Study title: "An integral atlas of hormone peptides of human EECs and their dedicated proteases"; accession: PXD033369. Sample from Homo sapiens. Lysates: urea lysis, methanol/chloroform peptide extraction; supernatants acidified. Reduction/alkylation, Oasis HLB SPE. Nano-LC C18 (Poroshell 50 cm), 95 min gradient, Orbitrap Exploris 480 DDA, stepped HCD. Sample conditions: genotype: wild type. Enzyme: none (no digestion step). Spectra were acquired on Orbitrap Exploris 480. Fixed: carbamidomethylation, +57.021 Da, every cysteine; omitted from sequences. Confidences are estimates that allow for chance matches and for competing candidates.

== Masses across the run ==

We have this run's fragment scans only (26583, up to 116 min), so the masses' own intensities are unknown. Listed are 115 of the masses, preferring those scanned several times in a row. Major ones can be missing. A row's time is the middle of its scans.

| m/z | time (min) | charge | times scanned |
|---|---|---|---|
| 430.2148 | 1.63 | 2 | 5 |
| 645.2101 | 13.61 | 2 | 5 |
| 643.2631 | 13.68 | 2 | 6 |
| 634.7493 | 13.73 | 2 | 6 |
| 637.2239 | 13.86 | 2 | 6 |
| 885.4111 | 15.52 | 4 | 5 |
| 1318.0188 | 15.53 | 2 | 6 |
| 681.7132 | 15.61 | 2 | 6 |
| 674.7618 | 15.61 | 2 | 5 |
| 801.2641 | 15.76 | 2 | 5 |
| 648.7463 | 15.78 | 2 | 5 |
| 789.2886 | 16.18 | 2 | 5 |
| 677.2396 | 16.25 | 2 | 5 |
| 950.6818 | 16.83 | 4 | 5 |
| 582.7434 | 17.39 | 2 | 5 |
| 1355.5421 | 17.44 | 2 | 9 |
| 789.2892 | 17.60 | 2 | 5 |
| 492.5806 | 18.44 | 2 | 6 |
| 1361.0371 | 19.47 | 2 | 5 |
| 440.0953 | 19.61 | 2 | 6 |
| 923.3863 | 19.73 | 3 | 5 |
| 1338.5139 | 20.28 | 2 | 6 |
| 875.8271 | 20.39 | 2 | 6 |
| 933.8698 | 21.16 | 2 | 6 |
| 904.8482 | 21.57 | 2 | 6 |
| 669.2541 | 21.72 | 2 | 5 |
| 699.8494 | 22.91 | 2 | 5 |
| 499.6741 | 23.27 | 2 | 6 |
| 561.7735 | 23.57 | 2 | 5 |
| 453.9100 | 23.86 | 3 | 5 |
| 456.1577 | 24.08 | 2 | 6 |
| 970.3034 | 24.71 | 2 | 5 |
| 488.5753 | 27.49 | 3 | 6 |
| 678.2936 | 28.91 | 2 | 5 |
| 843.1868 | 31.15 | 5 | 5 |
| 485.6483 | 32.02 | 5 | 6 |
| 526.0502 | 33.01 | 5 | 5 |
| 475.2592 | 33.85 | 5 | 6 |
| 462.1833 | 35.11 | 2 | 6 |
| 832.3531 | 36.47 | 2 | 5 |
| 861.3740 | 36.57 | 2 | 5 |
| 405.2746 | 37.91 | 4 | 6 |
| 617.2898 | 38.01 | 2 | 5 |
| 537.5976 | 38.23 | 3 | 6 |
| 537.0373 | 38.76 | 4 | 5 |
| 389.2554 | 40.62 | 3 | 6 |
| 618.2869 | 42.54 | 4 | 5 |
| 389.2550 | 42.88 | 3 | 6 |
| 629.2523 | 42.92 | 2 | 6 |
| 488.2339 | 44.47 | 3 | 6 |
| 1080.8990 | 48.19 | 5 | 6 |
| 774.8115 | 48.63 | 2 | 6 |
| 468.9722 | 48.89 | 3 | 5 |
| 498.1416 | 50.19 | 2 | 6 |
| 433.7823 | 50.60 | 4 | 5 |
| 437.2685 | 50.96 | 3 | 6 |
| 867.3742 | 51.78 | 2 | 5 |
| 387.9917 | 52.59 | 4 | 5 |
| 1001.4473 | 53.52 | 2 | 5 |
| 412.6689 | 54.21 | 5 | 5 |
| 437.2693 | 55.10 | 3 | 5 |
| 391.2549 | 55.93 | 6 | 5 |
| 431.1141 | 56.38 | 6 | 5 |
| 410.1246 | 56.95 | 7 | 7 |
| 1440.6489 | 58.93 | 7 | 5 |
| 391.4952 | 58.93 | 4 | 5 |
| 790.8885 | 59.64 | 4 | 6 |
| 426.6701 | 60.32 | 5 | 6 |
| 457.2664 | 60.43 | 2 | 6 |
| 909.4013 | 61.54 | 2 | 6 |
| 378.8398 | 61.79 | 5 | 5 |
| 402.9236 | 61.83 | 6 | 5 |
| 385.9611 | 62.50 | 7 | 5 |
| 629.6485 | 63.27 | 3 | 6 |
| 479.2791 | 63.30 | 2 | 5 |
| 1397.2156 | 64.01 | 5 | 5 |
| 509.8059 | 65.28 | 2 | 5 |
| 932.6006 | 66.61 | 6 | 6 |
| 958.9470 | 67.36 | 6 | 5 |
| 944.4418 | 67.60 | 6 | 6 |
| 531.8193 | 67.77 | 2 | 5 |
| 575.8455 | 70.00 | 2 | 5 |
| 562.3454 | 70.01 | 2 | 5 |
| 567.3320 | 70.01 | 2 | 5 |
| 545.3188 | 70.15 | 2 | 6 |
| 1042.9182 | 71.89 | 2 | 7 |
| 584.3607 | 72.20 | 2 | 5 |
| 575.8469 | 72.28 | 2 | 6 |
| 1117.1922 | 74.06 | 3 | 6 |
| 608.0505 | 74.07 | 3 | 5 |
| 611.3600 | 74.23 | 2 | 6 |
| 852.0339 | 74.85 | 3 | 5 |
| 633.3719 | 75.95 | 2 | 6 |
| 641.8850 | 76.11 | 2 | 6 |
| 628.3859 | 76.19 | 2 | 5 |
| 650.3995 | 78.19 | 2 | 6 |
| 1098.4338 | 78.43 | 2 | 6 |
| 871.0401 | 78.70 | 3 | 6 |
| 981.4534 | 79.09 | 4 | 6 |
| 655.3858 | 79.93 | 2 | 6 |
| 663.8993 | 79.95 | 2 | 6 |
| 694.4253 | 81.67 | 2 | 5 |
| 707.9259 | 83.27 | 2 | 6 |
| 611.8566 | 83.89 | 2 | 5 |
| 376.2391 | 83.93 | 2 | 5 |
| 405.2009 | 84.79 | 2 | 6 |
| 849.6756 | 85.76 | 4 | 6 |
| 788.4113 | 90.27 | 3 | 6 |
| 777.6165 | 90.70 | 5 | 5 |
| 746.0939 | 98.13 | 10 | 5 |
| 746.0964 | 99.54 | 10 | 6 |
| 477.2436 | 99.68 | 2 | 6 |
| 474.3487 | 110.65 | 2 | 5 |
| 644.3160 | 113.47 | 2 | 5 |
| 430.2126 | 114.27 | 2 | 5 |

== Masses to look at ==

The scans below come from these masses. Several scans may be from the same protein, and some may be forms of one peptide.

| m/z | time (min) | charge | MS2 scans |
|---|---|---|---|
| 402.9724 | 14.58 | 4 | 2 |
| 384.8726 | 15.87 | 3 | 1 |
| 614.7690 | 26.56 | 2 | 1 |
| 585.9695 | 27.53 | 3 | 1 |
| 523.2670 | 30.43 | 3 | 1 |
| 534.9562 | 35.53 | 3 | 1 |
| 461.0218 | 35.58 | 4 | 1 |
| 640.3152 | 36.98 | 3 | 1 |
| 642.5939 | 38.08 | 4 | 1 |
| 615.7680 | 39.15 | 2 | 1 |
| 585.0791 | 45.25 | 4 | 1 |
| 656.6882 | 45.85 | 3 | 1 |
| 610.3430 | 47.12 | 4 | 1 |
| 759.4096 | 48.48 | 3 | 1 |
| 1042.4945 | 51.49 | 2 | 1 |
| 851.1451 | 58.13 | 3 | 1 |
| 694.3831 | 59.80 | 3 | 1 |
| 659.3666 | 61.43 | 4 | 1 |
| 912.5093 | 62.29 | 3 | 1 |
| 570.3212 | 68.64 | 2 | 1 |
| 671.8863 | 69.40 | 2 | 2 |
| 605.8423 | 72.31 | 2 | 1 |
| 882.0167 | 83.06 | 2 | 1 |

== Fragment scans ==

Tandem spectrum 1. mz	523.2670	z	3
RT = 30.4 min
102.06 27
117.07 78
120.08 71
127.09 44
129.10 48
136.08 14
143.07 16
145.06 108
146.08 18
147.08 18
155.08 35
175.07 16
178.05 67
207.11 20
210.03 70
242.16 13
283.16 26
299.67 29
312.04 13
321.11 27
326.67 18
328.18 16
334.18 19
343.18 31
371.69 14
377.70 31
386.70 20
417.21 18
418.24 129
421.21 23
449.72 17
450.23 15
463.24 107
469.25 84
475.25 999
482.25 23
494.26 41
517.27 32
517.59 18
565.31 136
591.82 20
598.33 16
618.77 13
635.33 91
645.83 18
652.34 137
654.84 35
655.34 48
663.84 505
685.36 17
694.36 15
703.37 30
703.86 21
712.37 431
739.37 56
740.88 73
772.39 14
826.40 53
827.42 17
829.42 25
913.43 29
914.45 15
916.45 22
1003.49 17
Ranking:
#1 SGPGSRISSSSFSRVG, 0.99
Explained peaks:
117.07,a2
120.08,immonium F
127.09,GP-CO internal
145.06,b2
147.08,SS-CO internal
155.08,GP internal
175.07,SS internal
283.16,y5++
326.67,y6++
328.18,b7++
371.69,b8++
418.24,y4
449.72,b10-H2O++
475.25,y14+++
494.26,y15+++
517.27,prec-H2O+++
517.59,prec-NH3+++
565.31,y5
591.82,y11++
598.33,PGSRIS internal
635.33,y12++
652.34,y6
654.84,y13-H2O++
655.34,y13-H2O++ M+1
663.84,y13++
703.37,y14-H2O++
703.86,y14-NH3++
712.37,y14++
739.37,y7
740.88,y15++
826.40,y8
829.42,b9
913.43,y9
916.45,b10
1003.49,b11

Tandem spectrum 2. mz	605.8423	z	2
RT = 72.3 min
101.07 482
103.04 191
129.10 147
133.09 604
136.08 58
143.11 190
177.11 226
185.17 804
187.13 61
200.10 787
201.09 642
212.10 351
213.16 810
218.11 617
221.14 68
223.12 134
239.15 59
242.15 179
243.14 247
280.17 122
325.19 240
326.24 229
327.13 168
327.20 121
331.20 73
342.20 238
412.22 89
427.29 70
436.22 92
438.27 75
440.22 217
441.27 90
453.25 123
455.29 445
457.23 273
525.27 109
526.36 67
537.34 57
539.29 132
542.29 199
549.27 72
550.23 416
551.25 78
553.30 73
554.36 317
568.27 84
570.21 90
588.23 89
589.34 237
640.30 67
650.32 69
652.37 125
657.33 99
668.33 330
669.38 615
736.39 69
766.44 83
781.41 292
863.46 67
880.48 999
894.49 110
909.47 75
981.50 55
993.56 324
Ranking:
#1 LVLEVDPNIQA, 0.99
Explained peaks:
101.07,immonium Q
185.17,a2
200.10,y2-H2O
201.09,y2-NH3
212.10,PN internal
213.16,b2
218.11,y2
242.15,IQ internal
243.14,LE internal
325.19,PNI internal
326.24,b3
327.13,DPN internal
331.20,y3
342.20,VLE internal
427.29,a4
440.22,DPNI internal
453.25,PNIQ internal
455.29,b4
457.23,LEVD internal
525.27,y5-NH3
526.36,a5
542.29,y5
554.36,b5
657.33,y6
669.38,b6
766.44,b7
863.46,b8-NH3
880.48,b8
981.50,y9-NH3
993.56,b9

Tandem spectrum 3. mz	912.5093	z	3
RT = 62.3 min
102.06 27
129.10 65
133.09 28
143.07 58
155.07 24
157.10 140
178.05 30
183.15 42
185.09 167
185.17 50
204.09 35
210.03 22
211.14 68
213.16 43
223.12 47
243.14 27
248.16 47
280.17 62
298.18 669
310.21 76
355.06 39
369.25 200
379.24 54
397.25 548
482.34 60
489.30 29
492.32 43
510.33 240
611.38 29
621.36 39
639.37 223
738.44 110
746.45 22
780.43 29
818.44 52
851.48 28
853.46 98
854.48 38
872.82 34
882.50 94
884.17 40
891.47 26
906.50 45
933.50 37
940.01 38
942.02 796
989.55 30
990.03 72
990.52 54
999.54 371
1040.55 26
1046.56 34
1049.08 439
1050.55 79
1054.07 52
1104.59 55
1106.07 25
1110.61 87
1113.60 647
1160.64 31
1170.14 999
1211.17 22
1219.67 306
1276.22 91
Ranking:
#1 SPLVLEVDPNIQAVRTQEKEQIKT, 0.90
Explained peaks:
102.06,y1-H2O
157.10,a2
183.15,PL-CO internal
185.09,b2
185.17,LV-CO internal
211.14,PL internal
213.16,LV internal
243.14,LE internal
248.16,y2
280.17,b3-H2O
298.18,b3
310.21,PLV internal
369.25,a4
379.24,b4-H2O
397.25,b4
482.34,a5
489.30,y4
492.32,b5-H2O
510.33,b5
611.38,a6
621.36,b6-H2O
639.37,b6
738.44,b7
746.45,y6
853.46,b8
906.50,prec-H2O+++
933.50,y16-NH3++
942.02,y16++
999.54,y17++
1040.55,y18-NH3++
1046.56,b10-H2O
1049.08,y18++
1104.59,y9
1113.60,y19++
1170.14,y20++
1219.67,y21++
1276.22,y22++

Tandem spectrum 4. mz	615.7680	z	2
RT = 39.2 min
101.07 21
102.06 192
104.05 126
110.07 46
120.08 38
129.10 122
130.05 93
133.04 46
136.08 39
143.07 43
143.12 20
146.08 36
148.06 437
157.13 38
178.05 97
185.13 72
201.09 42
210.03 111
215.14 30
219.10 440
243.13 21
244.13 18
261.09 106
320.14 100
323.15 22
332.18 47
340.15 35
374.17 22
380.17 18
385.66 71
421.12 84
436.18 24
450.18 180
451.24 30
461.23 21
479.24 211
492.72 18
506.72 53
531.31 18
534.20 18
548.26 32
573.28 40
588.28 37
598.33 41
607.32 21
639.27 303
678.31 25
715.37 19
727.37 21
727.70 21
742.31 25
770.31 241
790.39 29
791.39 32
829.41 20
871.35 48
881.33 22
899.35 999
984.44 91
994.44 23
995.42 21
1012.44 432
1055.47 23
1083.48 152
Ranking:
#1 HGQGVCMELAE, 0.99
Explained peaks:
101.07,immonium Q
102.06,immonium E
104.05,immonium M
110.07,immonium H
130.05,y1-H2O
133.04,immonium C(cam)
148.06,y1
157.13,LA-CO internal
185.13,LA internal
201.09,y2-H2O
215.14,EL-CO internal
219.10,y2
243.13,EL internal
261.09,ME internal
320.14,b6++
323.15,b3
332.18,y3
374.17,MEL internal
380.17,b4
385.66,b7++
421.12,CME internal
450.18,b8++
451.24,a5
461.23,y4
479.24,b5
506.72,b9++
639.27,b6
742.31,a7
770.31,b7
899.35,b8
984.44,a9
1012.44,b9
1055.47,a10
1083.48,b10

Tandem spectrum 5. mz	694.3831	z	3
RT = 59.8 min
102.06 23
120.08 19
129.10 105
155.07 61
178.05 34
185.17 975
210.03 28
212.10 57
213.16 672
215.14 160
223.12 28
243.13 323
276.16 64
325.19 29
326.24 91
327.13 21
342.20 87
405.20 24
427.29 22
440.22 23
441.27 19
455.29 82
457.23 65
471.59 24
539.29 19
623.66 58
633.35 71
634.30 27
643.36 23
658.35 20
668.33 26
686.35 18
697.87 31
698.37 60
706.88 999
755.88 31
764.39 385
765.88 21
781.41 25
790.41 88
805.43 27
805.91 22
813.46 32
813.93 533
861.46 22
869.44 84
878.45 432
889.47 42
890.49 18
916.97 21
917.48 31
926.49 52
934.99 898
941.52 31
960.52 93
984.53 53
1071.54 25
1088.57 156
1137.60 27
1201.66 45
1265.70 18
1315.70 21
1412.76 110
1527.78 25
Relative to scan 2, the neutral mass is about 870.46 Da heavier. Recurring here: that scan's b2, b3 and b4. Shifted by that mass: that scan's y2 to 1088.57 (y9 here), y3 to 1201.66 (y10 here), y5 to 1412.76 (y12 here), y6 to 1527.78 (y13 here).
Ranking:
#1 LVLEVDPNIQAVRTQEKE, 0.99
Explained peaks:
102.06,immonium E
185.17,a2
212.10,PN internal
213.16,b2
215.14,LE-CO internal
243.13,LE internal
276.16,y2
325.19,PNI internal
326.24,b3
327.13,DPN internal
342.20,VLE internal
405.20,y3
427.29,a4
440.22,DPNI internal
441.27,VLEV internal
455.29,b4
457.23,LEVD internal
623.66,y16+++
634.30,y5
658.35,y11++
697.87,y12-H2O++
698.37,y12-NH3++
706.88,y12++
755.88,y13-NH3++
764.39,y13++
790.41,y6
813.93,y14++
869.44,y15-H2O++
878.45,y15++
889.47,y7
926.49,y16-NH3++
934.99,y16++
960.52,y8
984.53,y17++
1071.54,y9-NH3
1088.57,y9
1201.66,y10
1315.70,y11
1412.76,y12
1527.78,y13

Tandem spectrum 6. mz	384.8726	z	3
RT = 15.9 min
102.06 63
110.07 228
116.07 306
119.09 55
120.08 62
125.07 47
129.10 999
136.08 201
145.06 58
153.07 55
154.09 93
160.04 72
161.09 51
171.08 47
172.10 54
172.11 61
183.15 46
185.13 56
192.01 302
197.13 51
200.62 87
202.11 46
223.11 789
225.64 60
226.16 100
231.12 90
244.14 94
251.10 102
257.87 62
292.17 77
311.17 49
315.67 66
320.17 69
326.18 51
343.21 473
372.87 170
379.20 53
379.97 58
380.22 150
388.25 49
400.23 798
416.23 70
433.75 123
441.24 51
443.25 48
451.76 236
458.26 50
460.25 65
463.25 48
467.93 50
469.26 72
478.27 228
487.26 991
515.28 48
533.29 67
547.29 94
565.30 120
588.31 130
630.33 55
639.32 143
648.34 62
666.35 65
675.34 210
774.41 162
Ranking:
#1 SYKVSTSGPRA, 0.99
Explained peaks:
136.08,immonium Y
145.06,SG internal
172.11,y3++
200.62,y4++
223.11,a2
231.12,b4-NH3++
244.14,y5++
251.10,b2
292.17,YK internal
326.18,y3-NH3
343.21,y3
379.20,b3
400.23,y4
443.25,y9-NH3++
451.76,y9++
460.25,b4-H2O
469.26,y5-H2O
478.27,b4
487.26,y5
533.29,y10++
547.29,b5-H2O
565.30,b5
588.31,y6
648.34,b6-H2O
666.35,b6
675.34,y7
774.41,y8

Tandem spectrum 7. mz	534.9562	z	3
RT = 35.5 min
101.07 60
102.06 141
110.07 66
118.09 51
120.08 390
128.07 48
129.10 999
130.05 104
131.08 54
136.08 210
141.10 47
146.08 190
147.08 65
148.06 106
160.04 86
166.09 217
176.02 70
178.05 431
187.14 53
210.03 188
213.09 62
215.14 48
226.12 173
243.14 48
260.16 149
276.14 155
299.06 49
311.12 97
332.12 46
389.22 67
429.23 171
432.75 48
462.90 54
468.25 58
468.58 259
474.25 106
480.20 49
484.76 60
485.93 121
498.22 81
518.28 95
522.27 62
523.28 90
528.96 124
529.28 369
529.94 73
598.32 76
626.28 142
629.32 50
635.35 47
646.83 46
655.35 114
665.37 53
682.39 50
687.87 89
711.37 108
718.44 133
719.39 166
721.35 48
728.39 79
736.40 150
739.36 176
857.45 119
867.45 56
Ranking:
#1 [Gln->pyro-Glu]-QEKEQIKTLNNKF, 0.99
Explained peaks:
101.07,immonium Q
102.06,immonium E
120.08,immonium F
166.09,y1
213.09,a2
432.75,y7++
484.76,b8++
498.22,b4
522.27,y4
528.96,prec-H2O+++
529.28,prec-NH3+++
598.32,b10++
626.28,b5
635.35,y5
646.83,b11-NH3++
655.35,b11++
711.37,a6
719.39,b12++
721.35,b6-H2O
736.40,y6
739.36,b6
867.45,b7

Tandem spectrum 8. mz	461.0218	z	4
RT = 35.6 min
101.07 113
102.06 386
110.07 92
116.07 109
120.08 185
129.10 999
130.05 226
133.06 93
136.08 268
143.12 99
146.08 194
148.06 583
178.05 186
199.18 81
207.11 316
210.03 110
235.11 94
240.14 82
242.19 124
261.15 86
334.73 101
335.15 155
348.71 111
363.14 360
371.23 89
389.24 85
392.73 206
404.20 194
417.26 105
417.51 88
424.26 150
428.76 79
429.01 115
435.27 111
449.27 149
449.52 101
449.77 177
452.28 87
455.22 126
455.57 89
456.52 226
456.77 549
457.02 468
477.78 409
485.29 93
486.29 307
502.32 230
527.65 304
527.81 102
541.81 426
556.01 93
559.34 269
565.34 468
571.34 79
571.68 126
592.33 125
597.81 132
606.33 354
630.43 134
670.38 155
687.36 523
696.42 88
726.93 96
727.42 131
Ranking:
#1 RRQLETLGQEKLKLE, 0.99
Explained peaks:
101.07,immonium Q
102.06,immonium E
130.05,y1-H2O
148.06,y1
261.15,y2
371.23,y3-H2O
389.24,y3
392.73,b6++
449.27,b7++
456.52,prec-H2O++++
456.77,prec-NH3++++
457.02,prec-NH3++++ M+1
477.78,b8++
502.32,y4
527.65,b13+++
541.81,b9++
565.34,b14+++
606.33,b10++
670.38,b11++
726.93,b12++
727.42,b12++ M+1

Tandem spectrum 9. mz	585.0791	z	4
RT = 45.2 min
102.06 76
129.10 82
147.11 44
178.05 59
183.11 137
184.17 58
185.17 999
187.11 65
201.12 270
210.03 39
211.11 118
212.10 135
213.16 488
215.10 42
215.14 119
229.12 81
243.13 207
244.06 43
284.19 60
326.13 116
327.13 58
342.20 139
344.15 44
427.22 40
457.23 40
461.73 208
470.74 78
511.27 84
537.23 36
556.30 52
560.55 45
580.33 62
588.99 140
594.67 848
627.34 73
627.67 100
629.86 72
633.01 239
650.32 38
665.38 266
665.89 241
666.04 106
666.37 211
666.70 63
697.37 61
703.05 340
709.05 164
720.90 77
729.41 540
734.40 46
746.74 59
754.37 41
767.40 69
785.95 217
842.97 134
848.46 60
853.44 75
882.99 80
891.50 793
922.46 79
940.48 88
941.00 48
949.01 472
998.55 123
Ranking:
#1 VLEVDPNIQAVRTQEKEQIK, 0.99
Explained peaks:
102.06,immonium E
129.10,y1-H2O
147.11,y1
185.17,a2
187.11,VD-CO internal
201.12,EV-CO internal
211.11,EV-H2O internal
212.10,PN internal
213.16,b2
215.10,VD internal
215.14,LE-CO internal
229.12,EV internal
243.13,LE internal
326.13,EVD-H2O internal
327.13,DPN internal
342.20,b3
344.15,EVD internal
457.23,LEVD internal
556.30,b5
580.33,y9++
594.67,y15+++
629.86,y10++
633.01,y16+++
665.38,y11++
709.05,y18+++
720.90,y12-NH3++
729.41,y12++
746.74,y19+++
767.40,b7
785.95,y13++
842.97,y14++
882.99,y15-NH3++
891.50,y15++
949.01,y16++
998.55,y17++

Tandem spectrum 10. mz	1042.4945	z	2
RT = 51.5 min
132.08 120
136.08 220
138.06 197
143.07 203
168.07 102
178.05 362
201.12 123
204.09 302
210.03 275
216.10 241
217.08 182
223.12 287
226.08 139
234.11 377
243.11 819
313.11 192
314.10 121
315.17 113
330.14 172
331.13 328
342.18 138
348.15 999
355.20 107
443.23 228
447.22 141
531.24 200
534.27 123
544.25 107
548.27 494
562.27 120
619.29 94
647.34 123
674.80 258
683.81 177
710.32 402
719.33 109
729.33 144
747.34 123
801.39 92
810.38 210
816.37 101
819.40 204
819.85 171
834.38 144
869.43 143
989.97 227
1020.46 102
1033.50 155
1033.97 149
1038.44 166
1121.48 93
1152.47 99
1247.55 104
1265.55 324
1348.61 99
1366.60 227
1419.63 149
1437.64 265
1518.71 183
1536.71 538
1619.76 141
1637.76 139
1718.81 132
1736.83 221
Ranking:
#1 GGLGGGYGGASGM[Oxidation]GGITAVTVNQS, 0.99
Explained peaks:
136.08,immonium Y
201.12,VT internal
216.10,y2-H2O
217.08,y2-NH3
234.11,y2
243.11,NQ internal
315.17,TVN internal
330.14,y3-H2O
331.13,y3-NH3
342.18,b5
348.15,y3
443.23,TVNQ internal
447.22,y4
531.24,y5-NH3
534.27,a7
544.25,b7-H2O
548.27,y5
562.27,b7
619.29,b8
647.34,y6
729.33,b10-H2O
747.34,b10
816.37,b11-H2O
834.38,b11
1033.50,prec-H2O++
1033.97,prec-NH3++
1038.44,b13
1152.47,b15
1247.55,b16-H2O
1265.55,b16
1348.61,b17-H2O
1366.60,b17
1419.63,b18-H2O
1437.64,b18
1518.71,b19-H2O
1536.71,b19
1619.76,b20-H2O
1637.76,b20
1718.81,b21-H2O
1736.83,b21

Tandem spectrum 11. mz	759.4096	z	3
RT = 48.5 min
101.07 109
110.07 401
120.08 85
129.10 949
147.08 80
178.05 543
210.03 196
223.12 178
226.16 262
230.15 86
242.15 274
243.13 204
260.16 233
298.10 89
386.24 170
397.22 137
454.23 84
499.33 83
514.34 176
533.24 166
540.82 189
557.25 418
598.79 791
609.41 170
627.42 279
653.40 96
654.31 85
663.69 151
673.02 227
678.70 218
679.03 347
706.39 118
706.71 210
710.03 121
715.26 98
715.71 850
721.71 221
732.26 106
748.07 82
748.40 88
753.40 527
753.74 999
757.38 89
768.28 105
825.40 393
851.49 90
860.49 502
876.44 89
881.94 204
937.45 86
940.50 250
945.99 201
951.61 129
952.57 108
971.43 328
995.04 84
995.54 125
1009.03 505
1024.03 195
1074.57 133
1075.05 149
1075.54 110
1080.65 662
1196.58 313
Ranking:
#1 KTGVKLPGGLEPKGELDCHQL, 0.99
Explained peaks:
101.07,immonium Q
110.07,immonium H
226.16,PK internal
230.15,b2
242.15,y2-H2O
243.13,y2-NH3
260.16,y2
298.10,CH internal
386.24,b4
397.22,y3
454.23,PGGLE internal
514.34,b5
540.82,b11++
557.25,y4
598.79,y10++
609.41,b6-H2O
627.42,b6
653.40,b13++
654.31,y11-H2O++
753.40,prec-H2O+++
753.74,prec-NH3+++
825.40,y15++
851.49,b17-H2O++
860.49,b17++
881.94,y16++
940.50,b18++
945.99,y17++
951.61,b10
971.43,y8
995.54,y18++
1009.03,b19++
1024.03,y19++
1074.57,y20++
1080.65,b11
1196.58,y10

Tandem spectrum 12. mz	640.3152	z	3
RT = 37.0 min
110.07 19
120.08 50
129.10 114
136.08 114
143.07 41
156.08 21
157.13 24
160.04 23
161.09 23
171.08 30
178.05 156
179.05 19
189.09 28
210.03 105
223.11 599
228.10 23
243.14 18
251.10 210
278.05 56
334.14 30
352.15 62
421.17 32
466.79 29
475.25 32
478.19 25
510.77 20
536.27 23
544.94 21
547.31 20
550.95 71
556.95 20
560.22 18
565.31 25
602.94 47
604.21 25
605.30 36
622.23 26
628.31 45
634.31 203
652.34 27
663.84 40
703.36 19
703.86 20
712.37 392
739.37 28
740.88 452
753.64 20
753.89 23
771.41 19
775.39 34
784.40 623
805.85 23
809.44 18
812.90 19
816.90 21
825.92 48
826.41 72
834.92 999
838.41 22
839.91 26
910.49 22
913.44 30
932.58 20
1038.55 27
Compared with scan 1, this peptide measures about 351.14 Da heavier. The peaks in common include scan 1's y5, y6, y8, y9, y13++, y14++ and y15++.
Ranking:
#1 SYTSGPGSRISSSSFSRVG, 0.99
Explained peaks:
120.08,immonium F
136.08,immonium Y
161.09,TS-CO internal
171.08,TS-H2O internal
189.09,TS internal
223.11,a2
251.10,b2
334.14,b3-H2O
352.15,b3
421.17,b4-H2O
478.19,b5-H2O
556.95,y17+++
565.31,y5
652.34,y6
663.84,y13++
703.36,y14-H2O++
703.86,y14-NH3++
712.37,y14++
740.88,y15++
775.39,y16-H2O++
784.40,y16++
825.92,y17-H2O++
826.41,y8
834.92,y17++
913.44,y9

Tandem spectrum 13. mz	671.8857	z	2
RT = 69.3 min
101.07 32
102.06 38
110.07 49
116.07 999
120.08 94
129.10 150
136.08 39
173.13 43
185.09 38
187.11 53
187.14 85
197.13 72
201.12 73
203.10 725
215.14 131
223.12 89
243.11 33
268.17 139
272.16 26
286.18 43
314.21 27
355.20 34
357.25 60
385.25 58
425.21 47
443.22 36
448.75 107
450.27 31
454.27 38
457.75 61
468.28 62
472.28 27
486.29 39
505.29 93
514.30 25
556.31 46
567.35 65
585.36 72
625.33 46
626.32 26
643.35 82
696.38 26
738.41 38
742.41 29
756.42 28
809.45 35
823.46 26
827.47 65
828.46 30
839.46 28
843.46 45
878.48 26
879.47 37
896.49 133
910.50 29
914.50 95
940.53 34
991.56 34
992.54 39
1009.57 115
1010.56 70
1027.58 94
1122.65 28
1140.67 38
Ranking:
#1 ITAVTVNQSLLSP, 0.99
Explained peaks:
101.07,immonium Q
116.07,y1
173.13,VT-CO internal
185.09,y2-H2O
187.14,a2
197.13,b2-H2O
201.12,VT internal
203.10,y2
215.14,b2
243.11,NQ internal
268.17,b3-H2O
272.16,TAV internal
286.18,b3
314.21,SLL internal
357.25,a4
385.25,b4
443.22,TVNQ internal
468.28,b5-H2O
486.29,b5
567.35,b6-H2O
585.36,b6
809.45,b8-H2O
827.47,b8
839.46,y8-H2O
896.49,b9-H2O
914.50,b9
1009.57,b10-H2O
1010.56,b10-NH3
1027.58,b10
1122.65,b11-H2O
1140.67,b11

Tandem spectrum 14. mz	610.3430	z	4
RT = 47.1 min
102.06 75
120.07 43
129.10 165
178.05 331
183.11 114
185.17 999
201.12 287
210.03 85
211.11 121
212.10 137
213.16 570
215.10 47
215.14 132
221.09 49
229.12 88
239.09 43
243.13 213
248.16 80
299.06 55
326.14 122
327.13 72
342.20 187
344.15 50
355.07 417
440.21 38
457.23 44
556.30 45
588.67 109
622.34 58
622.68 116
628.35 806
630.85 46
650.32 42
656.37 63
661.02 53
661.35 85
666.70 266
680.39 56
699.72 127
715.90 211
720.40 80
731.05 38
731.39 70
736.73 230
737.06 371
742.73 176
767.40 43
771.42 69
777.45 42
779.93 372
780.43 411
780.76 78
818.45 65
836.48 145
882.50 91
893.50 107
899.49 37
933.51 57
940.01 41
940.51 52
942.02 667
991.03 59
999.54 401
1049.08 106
Relative to scan 9, this peptide measures about 101.06 Da heavier. Shared peaks include that scan's b2, b3, b5 and b7. Shifted by that mass, divided by the ion's charge: scan 9's y1 to 248.16 (y2 here), y9++ to 630.85 (y10++ here), y10++ to 680.39 (y11++ here), y11++ to 715.90 (y12++ here), y12++ to 779.93 (y13++ here).
Ranking:
#1 VLEVDPNIQAVRTQEKEQIKT, 0.90
Explained peaks:
102.06,y1-H2O
120.07,y1
185.17,a2
201.12,EV-CO internal
211.11,EV-H2O internal
212.10,PN internal
213.16,b2
215.10,VD internal
215.14,LE-CO internal
229.12,EV internal
243.13,LE internal
248.16,y2
326.14,EVD-H2O internal
327.13,DPN internal
342.20,b3
344.15,EVD internal
440.21,DPNI internal
457.23,LEVD internal
556.30,b5
628.35,y16+++
630.85,y10++
666.70,y17+++
680.39,y11++
699.72,y18+++
715.90,y12++
742.73,y19+++
767.40,b7
771.42,y13-NH3++
779.93,y13++
780.43,y20+++
836.48,y14++
893.50,y15++
933.51,y16-NH3++
942.02,y16++
991.03,y17-NH3++
999.54,y17++
1049.08,y18++

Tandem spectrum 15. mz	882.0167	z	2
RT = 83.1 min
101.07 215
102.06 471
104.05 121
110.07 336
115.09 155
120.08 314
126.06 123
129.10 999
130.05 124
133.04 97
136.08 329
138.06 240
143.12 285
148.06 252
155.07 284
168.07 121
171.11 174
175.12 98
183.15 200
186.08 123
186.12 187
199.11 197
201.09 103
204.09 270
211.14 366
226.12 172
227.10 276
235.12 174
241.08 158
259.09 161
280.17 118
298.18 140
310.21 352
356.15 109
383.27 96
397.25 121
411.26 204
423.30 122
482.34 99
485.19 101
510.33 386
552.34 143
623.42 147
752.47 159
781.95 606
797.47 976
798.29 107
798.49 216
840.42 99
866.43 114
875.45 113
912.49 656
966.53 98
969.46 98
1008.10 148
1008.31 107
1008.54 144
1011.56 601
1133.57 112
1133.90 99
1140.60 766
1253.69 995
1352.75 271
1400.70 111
Ranking:
#1 LSPLVLEVDPNIQAVR, 0.90
Explained peaks:
101.07,immonium Q
102.06,immonium E
175.12,y1
280.17,b3-H2O
298.18,b3
310.21,PLV internal
383.27,a4
397.25,SPLV internal
411.26,b4
423.30,PLVL internal
482.34,a5
510.33,b5
552.34,PLVLE internal
623.42,b6
781.95,y14++
797.47,y7
912.49,y8
1011.56,y9
1140.60,y10
1253.69,y11
1352.75,y12

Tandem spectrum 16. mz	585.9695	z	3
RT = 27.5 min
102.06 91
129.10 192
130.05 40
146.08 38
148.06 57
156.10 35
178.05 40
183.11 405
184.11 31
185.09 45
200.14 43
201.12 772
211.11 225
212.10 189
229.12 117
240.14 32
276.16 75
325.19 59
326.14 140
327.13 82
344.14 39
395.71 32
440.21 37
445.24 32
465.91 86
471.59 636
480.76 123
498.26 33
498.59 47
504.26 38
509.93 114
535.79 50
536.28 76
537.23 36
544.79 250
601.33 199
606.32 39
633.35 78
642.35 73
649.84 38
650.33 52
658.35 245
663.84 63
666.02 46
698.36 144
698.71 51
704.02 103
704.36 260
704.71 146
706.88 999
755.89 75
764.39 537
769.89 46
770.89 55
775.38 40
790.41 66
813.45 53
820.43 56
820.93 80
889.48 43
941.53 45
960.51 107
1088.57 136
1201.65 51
Against scan 5, this peptide measures about 325.24 Da lighter. The peaks in common include that scan's y6, y7, y8, y9, y10, y11++, y12++ and y13++.
Ranking:
#1 EVDPNIQAVRTQEKE, 0.99
Explained peaks:
102.06,a1
130.05,y1-H2O
148.06,y1
201.12,a2
211.11,b2-H2O
212.10,PN internal
229.12,b2
276.16,y2
325.19,PNI internal
326.14,b3-H2O
327.13,DPN internal
344.14,b3
395.71,y6++
440.21,DPNI internal
445.24,y7++
471.59,y12+++
480.76,y8++
509.93,y13+++
535.79,y9-H2O++
536.28,y9-NH3++
537.23,b5-H2O
544.79,y9++
601.33,y10++
649.84,y11-NH3++
658.35,y11++
698.36,y12-NH3++
706.88,y12++
755.89,y13-NH3++
764.39,y13++
790.41,y6
889.48,y7
960.51,y8
1088.57,y9
1201.65,y10

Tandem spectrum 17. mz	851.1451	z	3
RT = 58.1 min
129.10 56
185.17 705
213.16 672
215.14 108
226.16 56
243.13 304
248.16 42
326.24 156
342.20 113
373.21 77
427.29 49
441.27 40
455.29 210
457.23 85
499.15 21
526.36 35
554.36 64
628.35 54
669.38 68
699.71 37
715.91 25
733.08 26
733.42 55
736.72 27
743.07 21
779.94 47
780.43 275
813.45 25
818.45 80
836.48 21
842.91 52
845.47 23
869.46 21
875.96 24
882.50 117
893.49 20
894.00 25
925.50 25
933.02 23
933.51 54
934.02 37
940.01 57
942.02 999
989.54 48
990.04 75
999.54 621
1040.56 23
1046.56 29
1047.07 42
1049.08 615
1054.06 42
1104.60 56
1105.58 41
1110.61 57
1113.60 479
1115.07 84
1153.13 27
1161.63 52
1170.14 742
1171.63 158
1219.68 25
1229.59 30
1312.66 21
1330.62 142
Compared with scan 14, the neutral mass is about 113.07 Da heavier. The peaks in common include scan 14's y12++, y13++, y14++, y15++, y16++, y17++, y18++ and y20+++. Shifted by that mass: that scan's b5 to 669.38 (b6 here).
Ranking:
#1 LVLEVDPNIQAVRTQEKEQIKT, 0.99
Explained peaks:
185.17,a2
213.16,b2
215.14,LE-CO internal
243.13,LE internal
248.16,y2
326.24,b3
342.20,VLE internal
427.29,a4
441.27,VLEV internal
455.29,b4
457.23,LEVD internal
526.36,a5
554.36,b5
669.38,b6
715.91,y12++
779.94,y13++
780.43,y20+++
813.45,y21+++
836.48,y14++
845.47,prec-NH3+++
893.49,y15++
894.00,y15++ M+1
933.02,y16-H2O++
933.51,y16-NH3++
942.02,y16++
999.54,y17++
1040.56,y18-NH3++
1049.08,y18++
1104.60,y9
1113.60,y19++
1161.63,y20-NH3++
1170.14,y20++
1219.68,y21++

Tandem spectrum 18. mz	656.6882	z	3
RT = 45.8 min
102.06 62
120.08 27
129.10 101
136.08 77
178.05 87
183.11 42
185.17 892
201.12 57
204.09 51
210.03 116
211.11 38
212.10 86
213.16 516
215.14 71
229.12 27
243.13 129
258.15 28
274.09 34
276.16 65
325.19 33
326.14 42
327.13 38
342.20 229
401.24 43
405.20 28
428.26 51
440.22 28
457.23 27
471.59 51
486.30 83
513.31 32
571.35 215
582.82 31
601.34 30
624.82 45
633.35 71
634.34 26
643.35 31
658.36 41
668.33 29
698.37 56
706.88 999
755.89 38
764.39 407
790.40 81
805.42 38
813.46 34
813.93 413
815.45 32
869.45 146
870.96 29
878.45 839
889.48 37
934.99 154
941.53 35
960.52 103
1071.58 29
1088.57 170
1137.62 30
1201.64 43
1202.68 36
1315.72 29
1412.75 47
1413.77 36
Compared with scan 5, this peptide measures about 113.08 Da lighter. The peaks in common include scan 5's y11, y11++, y12, y12++, y13++, y14++, y15++ and y16++. Shifted by that mass: that scan's b3 to 213.16 (b2 here), b4 to 342.20 (b3 here).
Ranking:
#1 VLEVDPNIQAVRTQEKE, 0.99
Explained peaks:
102.06,immonium E
185.17,a2
201.12,EV-CO internal
211.11,EV-H2O internal
212.10,PN internal
213.16,b2
215.14,LE-CO internal
229.12,EV internal
243.13,LE internal
258.15,y2-H2O
276.16,y2
325.19,PNI internal
327.13,DPN internal
342.20,b3
405.20,y3
440.22,DPNI internal
457.23,LEVD internal
601.34,y10++
658.36,y11++
698.37,y12-NH3++
706.88,y12++
755.89,y13-NH3++
764.39,y13++
790.40,y6
805.42,y14-NH3++
813.93,y14++
869.45,y15-H2O++
878.45,y15++
889.48,y7
934.99,y16++
960.52,y8
1088.57,y9
1201.64,y10
1315.72,y11
1412.75,y12

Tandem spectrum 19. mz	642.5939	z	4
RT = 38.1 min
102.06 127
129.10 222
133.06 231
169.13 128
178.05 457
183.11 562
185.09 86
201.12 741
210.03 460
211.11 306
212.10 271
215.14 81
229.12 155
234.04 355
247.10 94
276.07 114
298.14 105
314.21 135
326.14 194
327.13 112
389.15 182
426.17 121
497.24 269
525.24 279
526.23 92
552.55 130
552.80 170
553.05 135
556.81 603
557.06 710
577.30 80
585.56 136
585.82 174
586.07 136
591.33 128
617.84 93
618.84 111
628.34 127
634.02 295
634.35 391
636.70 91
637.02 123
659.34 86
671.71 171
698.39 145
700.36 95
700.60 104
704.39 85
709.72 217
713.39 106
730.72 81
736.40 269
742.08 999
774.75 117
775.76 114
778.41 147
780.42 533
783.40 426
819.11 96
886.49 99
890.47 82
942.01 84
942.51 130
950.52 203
Relative to scan 16, this peptide measures about 811.46 Da heavier. The peaks in common include that scan's b2. Shifted by that mass, divided by the ion's charge: that scan's y8++ to 886.49 (y15++ here), y9++ to 950.52 (y16++ here), y12+++ to 742.08 (y19+++ here), y13+++ to 780.42 (y20+++ here).
Ranking:
#1 EVDPNIQAVRTQEKEQIKTLNN, 0.90
Explained peaks:
102.06,a1
133.06,y1
201.12,a2
211.11,b2-H2O
229.12,b2
247.10,y2
326.14,b3-H2O
327.13,DPN internal
556.81,y19++++
557.06,y19++++ M+1
585.56,y20++++
591.33,y15+++
634.02,y16+++
634.35,y16+++ M+1
671.71,y17+++
709.72,y18+++
742.08,y19+++
780.42,y20+++
886.49,y15++
942.01,y16-NH3++
942.51,y16-NH3++ M+1
950.52,y16++

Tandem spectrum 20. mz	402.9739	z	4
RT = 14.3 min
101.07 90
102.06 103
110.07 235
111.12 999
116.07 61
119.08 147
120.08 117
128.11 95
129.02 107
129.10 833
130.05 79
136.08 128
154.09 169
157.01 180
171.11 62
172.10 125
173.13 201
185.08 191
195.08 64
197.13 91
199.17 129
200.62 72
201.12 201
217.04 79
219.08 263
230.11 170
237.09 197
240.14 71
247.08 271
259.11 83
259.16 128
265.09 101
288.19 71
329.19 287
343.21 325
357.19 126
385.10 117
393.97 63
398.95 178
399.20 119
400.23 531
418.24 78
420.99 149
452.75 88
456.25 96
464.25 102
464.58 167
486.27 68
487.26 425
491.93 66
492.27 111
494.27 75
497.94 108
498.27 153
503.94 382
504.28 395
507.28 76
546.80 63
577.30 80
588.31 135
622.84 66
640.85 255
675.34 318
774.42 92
Relative to scan 6, the neutral mass is about 456.27 Da heavier. The peaks in common include that scan's y3, y4, y4++, y5, y6, y7 and y8.
Ranking:
#1 VTQKSYKVSTSGPRA, 0.99
Explained peaks:
101.07,immonium Q
136.08,immonium Y
173.13,a2
200.62,y4++
201.12,b2
343.21,y3
400.23,y4
418.24,b7++
487.26,y5
503.94,y14+++
504.28,y14+++ M+1
507.28,b14+++
588.31,y6
640.85,y12++
675.34,y7
774.42,y8

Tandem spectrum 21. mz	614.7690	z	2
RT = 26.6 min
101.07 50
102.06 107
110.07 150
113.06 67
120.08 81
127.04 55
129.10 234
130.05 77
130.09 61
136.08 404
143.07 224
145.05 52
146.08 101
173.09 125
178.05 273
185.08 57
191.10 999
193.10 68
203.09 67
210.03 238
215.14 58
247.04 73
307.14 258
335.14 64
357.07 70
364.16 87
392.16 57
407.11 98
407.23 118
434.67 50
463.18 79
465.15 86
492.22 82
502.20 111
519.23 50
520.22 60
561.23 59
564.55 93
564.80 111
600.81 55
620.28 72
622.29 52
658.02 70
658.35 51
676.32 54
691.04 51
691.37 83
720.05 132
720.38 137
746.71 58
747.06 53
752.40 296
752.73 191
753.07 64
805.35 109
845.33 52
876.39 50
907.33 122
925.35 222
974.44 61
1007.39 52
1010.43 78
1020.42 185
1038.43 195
Ranking:
#1 GGGYGGASGM[Oxidation]GGITA, 0.90
Explained peaks:
136.08,immonium Y
173.09,y2-H2O
191.10,y2
307.14,a4
335.14,b4
364.16,a5
392.16,b5
492.22,a7
502.20,b7-H2O
520.22,b7
622.29,y7
876.39,y11-H2O
907.33,b12-H2O
925.35,b12
974.44,b13-CH4SO
1010.43,a13
1020.42,b13-H2O
1038.43,b13

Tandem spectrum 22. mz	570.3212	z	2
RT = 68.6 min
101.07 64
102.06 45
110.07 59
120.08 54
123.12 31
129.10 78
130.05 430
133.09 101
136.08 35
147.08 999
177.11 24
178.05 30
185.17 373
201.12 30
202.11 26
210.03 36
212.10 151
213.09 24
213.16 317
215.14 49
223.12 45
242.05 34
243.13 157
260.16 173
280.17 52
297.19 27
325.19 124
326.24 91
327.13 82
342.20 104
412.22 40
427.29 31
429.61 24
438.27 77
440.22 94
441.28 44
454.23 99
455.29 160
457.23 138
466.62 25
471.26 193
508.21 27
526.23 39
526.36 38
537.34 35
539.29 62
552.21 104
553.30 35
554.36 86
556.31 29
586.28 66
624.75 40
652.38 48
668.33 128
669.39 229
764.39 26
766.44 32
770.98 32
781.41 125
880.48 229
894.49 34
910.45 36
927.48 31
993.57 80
Relative to scan 2, this peptide measures about 71.04 Da lighter. Recurring here: scan 2's b2, b3, b4, b5, b6, b7, b8 and b9. Moved by the same mass: that scan's y2 to 147.08 (y1 here), y3 to 260.16 (y2 here), y5 to 471.26 (y4 here), y6 to 586.28 (y5 here).
Ranking:
#1 LVLEVDPNIQ, 0.99
Explained peaks:
101.07,immonium Q
102.06,immonium E
130.05,y1-NH3
147.08,y1
185.17,a2
212.10,PN internal
213.09,DP internal
213.16,b2
243.13,y2-NH3
260.16,y2
325.19,PNI internal
326.24,b3
327.13,DPN internal
342.20,VLE internal
427.29,a4
440.22,DPNI internal
454.23,y4-NH3
455.29,b4
457.23,LEVD internal
471.26,y4
526.36,a5
554.36,b5
586.28,y5
668.33,y6-NH3
669.39,b6
766.44,b7
880.48,b8
910.45,y8-NH3
927.48,y8
993.57,b9

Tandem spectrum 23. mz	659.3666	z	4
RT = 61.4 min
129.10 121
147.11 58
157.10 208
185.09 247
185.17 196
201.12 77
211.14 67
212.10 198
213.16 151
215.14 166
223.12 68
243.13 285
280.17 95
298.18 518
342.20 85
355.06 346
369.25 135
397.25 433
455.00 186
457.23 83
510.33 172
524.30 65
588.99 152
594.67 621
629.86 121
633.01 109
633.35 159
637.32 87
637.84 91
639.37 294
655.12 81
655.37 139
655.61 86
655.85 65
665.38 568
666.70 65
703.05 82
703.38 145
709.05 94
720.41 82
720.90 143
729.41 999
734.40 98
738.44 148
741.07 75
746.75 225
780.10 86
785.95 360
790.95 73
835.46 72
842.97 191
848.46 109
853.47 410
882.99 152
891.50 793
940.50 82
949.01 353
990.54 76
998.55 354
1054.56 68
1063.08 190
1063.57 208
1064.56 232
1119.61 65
Relative to scan 3, the neutral mass is about 101.07 Da lighter. Recurring here: scan 3's b2, b3, b4, b5, b6, b7 and b8. Shifted by that mass, divided by the ion's charge: that scan's y16++ to 891.50 (y15++ here), y17++ to 949.01 (y16++ here), y18++ to 998.55 (y17++ here), y19++ to 1063.08 (y18++ here), y20++ to 1119.61 (y19++ here).
Ranking:
#1 SPLVLEVDPNIQAVRTQEKEQIK, 0.95
Explained peaks:
129.10,y1-H2O
147.11,y1
157.10,a2
185.09,b2
185.17,LV-CO internal
211.14,PL internal
212.10,PN internal
213.16,LV internal
215.14,LE-CO internal
243.13,LE internal
280.17,b3-H2O
298.18,b3
342.20,VLE internal
369.25,a4
397.25,b4
457.23,LEVD internal
510.33,b5
524.30,y13+++
594.67,y15+++
629.86,y10++
633.01,y16+++
633.35,y16+++ M+1
639.37,b6
665.38,y11++
709.05,y18+++
720.90,y12-NH3++
729.41,y12++
738.44,b7
746.75,y19+++
785.95,y13++
835.46,b8-H2O
842.97,y14++
853.47,b8
882.99,y15-NH3++
891.50,y15++
940.50,y16-NH3++
949.01,y16++
998.55,y17++
1054.56,y18-NH3++
1063.08,y18++
1064.56,b10
1119.61,y19++

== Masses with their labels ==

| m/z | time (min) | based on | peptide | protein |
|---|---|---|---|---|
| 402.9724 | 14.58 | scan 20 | VTQKSYKVSTSGPRA | KRT8 (or a close relative) |
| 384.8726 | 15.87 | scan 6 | SYKVSTSGPRA | KRT8 (or a close relative) |
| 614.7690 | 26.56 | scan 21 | GGGYGGASGM[Oxidation]GGITA | KRT8 (or a close relative) |
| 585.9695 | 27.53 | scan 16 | EVDPNIQAVRTQEKE | KRT8 (or a close relative) |
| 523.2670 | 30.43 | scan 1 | SGPGSRISSSSFSRVG | KRT8 (or a close relative) |
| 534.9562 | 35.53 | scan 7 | [Gln->pyro-Glu]-QEKEQIKTLNNKF | KRT8 (or a close relative) |
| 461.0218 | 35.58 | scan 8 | RRQLETLGQEKLKLE | KRT8 (or a close relative) |
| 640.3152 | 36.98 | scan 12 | SYTSGPGSRISSSSFSRVG | KRT8 (or a close relative) |
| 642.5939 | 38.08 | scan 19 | EVDPNIQAVRTQEKEQIKTLNN | KRT8 (or a close relative) |
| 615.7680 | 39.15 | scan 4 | HGQGVCMELAE | IGFBP4 |
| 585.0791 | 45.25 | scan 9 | VLEVDPNIQAVRTQEKEQIK | KRT8 (or a close relative) |
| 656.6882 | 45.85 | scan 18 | VLEVDPNIQAVRTQEKE | KRT8 (or a close relative) |
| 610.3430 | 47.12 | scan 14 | VLEVDPNIQAVRTQEKEQIKT | KRT8 (or a close relative) |
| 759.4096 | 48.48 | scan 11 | KTGVKLPGGLEPKGELDCHQL | IGFBP4 |
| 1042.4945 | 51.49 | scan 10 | GGLGGGYGGASGM[Oxidation]GGITAVTVNQS | KRT8 (or a close relative) |
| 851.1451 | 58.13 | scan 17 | LVLEVDPNIQAVRTQEKEQIKT | KRT8 (or a close relative) |
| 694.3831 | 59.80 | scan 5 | LVLEVDPNIQAVRTQEKE | KRT8 (or a close relative) |
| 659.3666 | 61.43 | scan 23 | SPLVLEVDPNIQAVRTQEKEQIK | KRT8 (or a close relative) |
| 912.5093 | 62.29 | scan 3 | SPLVLEVDPNIQAVRTQEKEQIKT | KRT8 (or a close relative) |
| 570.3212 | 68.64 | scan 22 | LVLEVDPNIQ | KRT8 (or a close relative) |
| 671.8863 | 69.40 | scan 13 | ITAVTVNQSLLSP | KRT8 (or a close relative) |
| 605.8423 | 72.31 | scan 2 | LVLEVDPNIQA | KRT8 (or a close relative) |
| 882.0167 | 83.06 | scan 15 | LSPLVLEVDPNIQAVR | KRT8 (or a close relative) |

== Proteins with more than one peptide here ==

- Scans 1, 2, 3, 5, 6, 7, 8, 9, 10, 12, 13, 14, 15, 16, 17, 18, 19, 20, 21, 22 and 23: 21 peptides of Keratin, type II cytoskeletal 8 (KRT8, P05787). These scans cover residues 5-19, 24-42, 48-102 and 148-162 of its 483 residues.
- Scans 4 and 11: 2 peptides of Insulin-like growth factor-binding protein 4 (IGFBP4, P22692). These scans cover residues 95-105 and 232-252 of its 258 residues.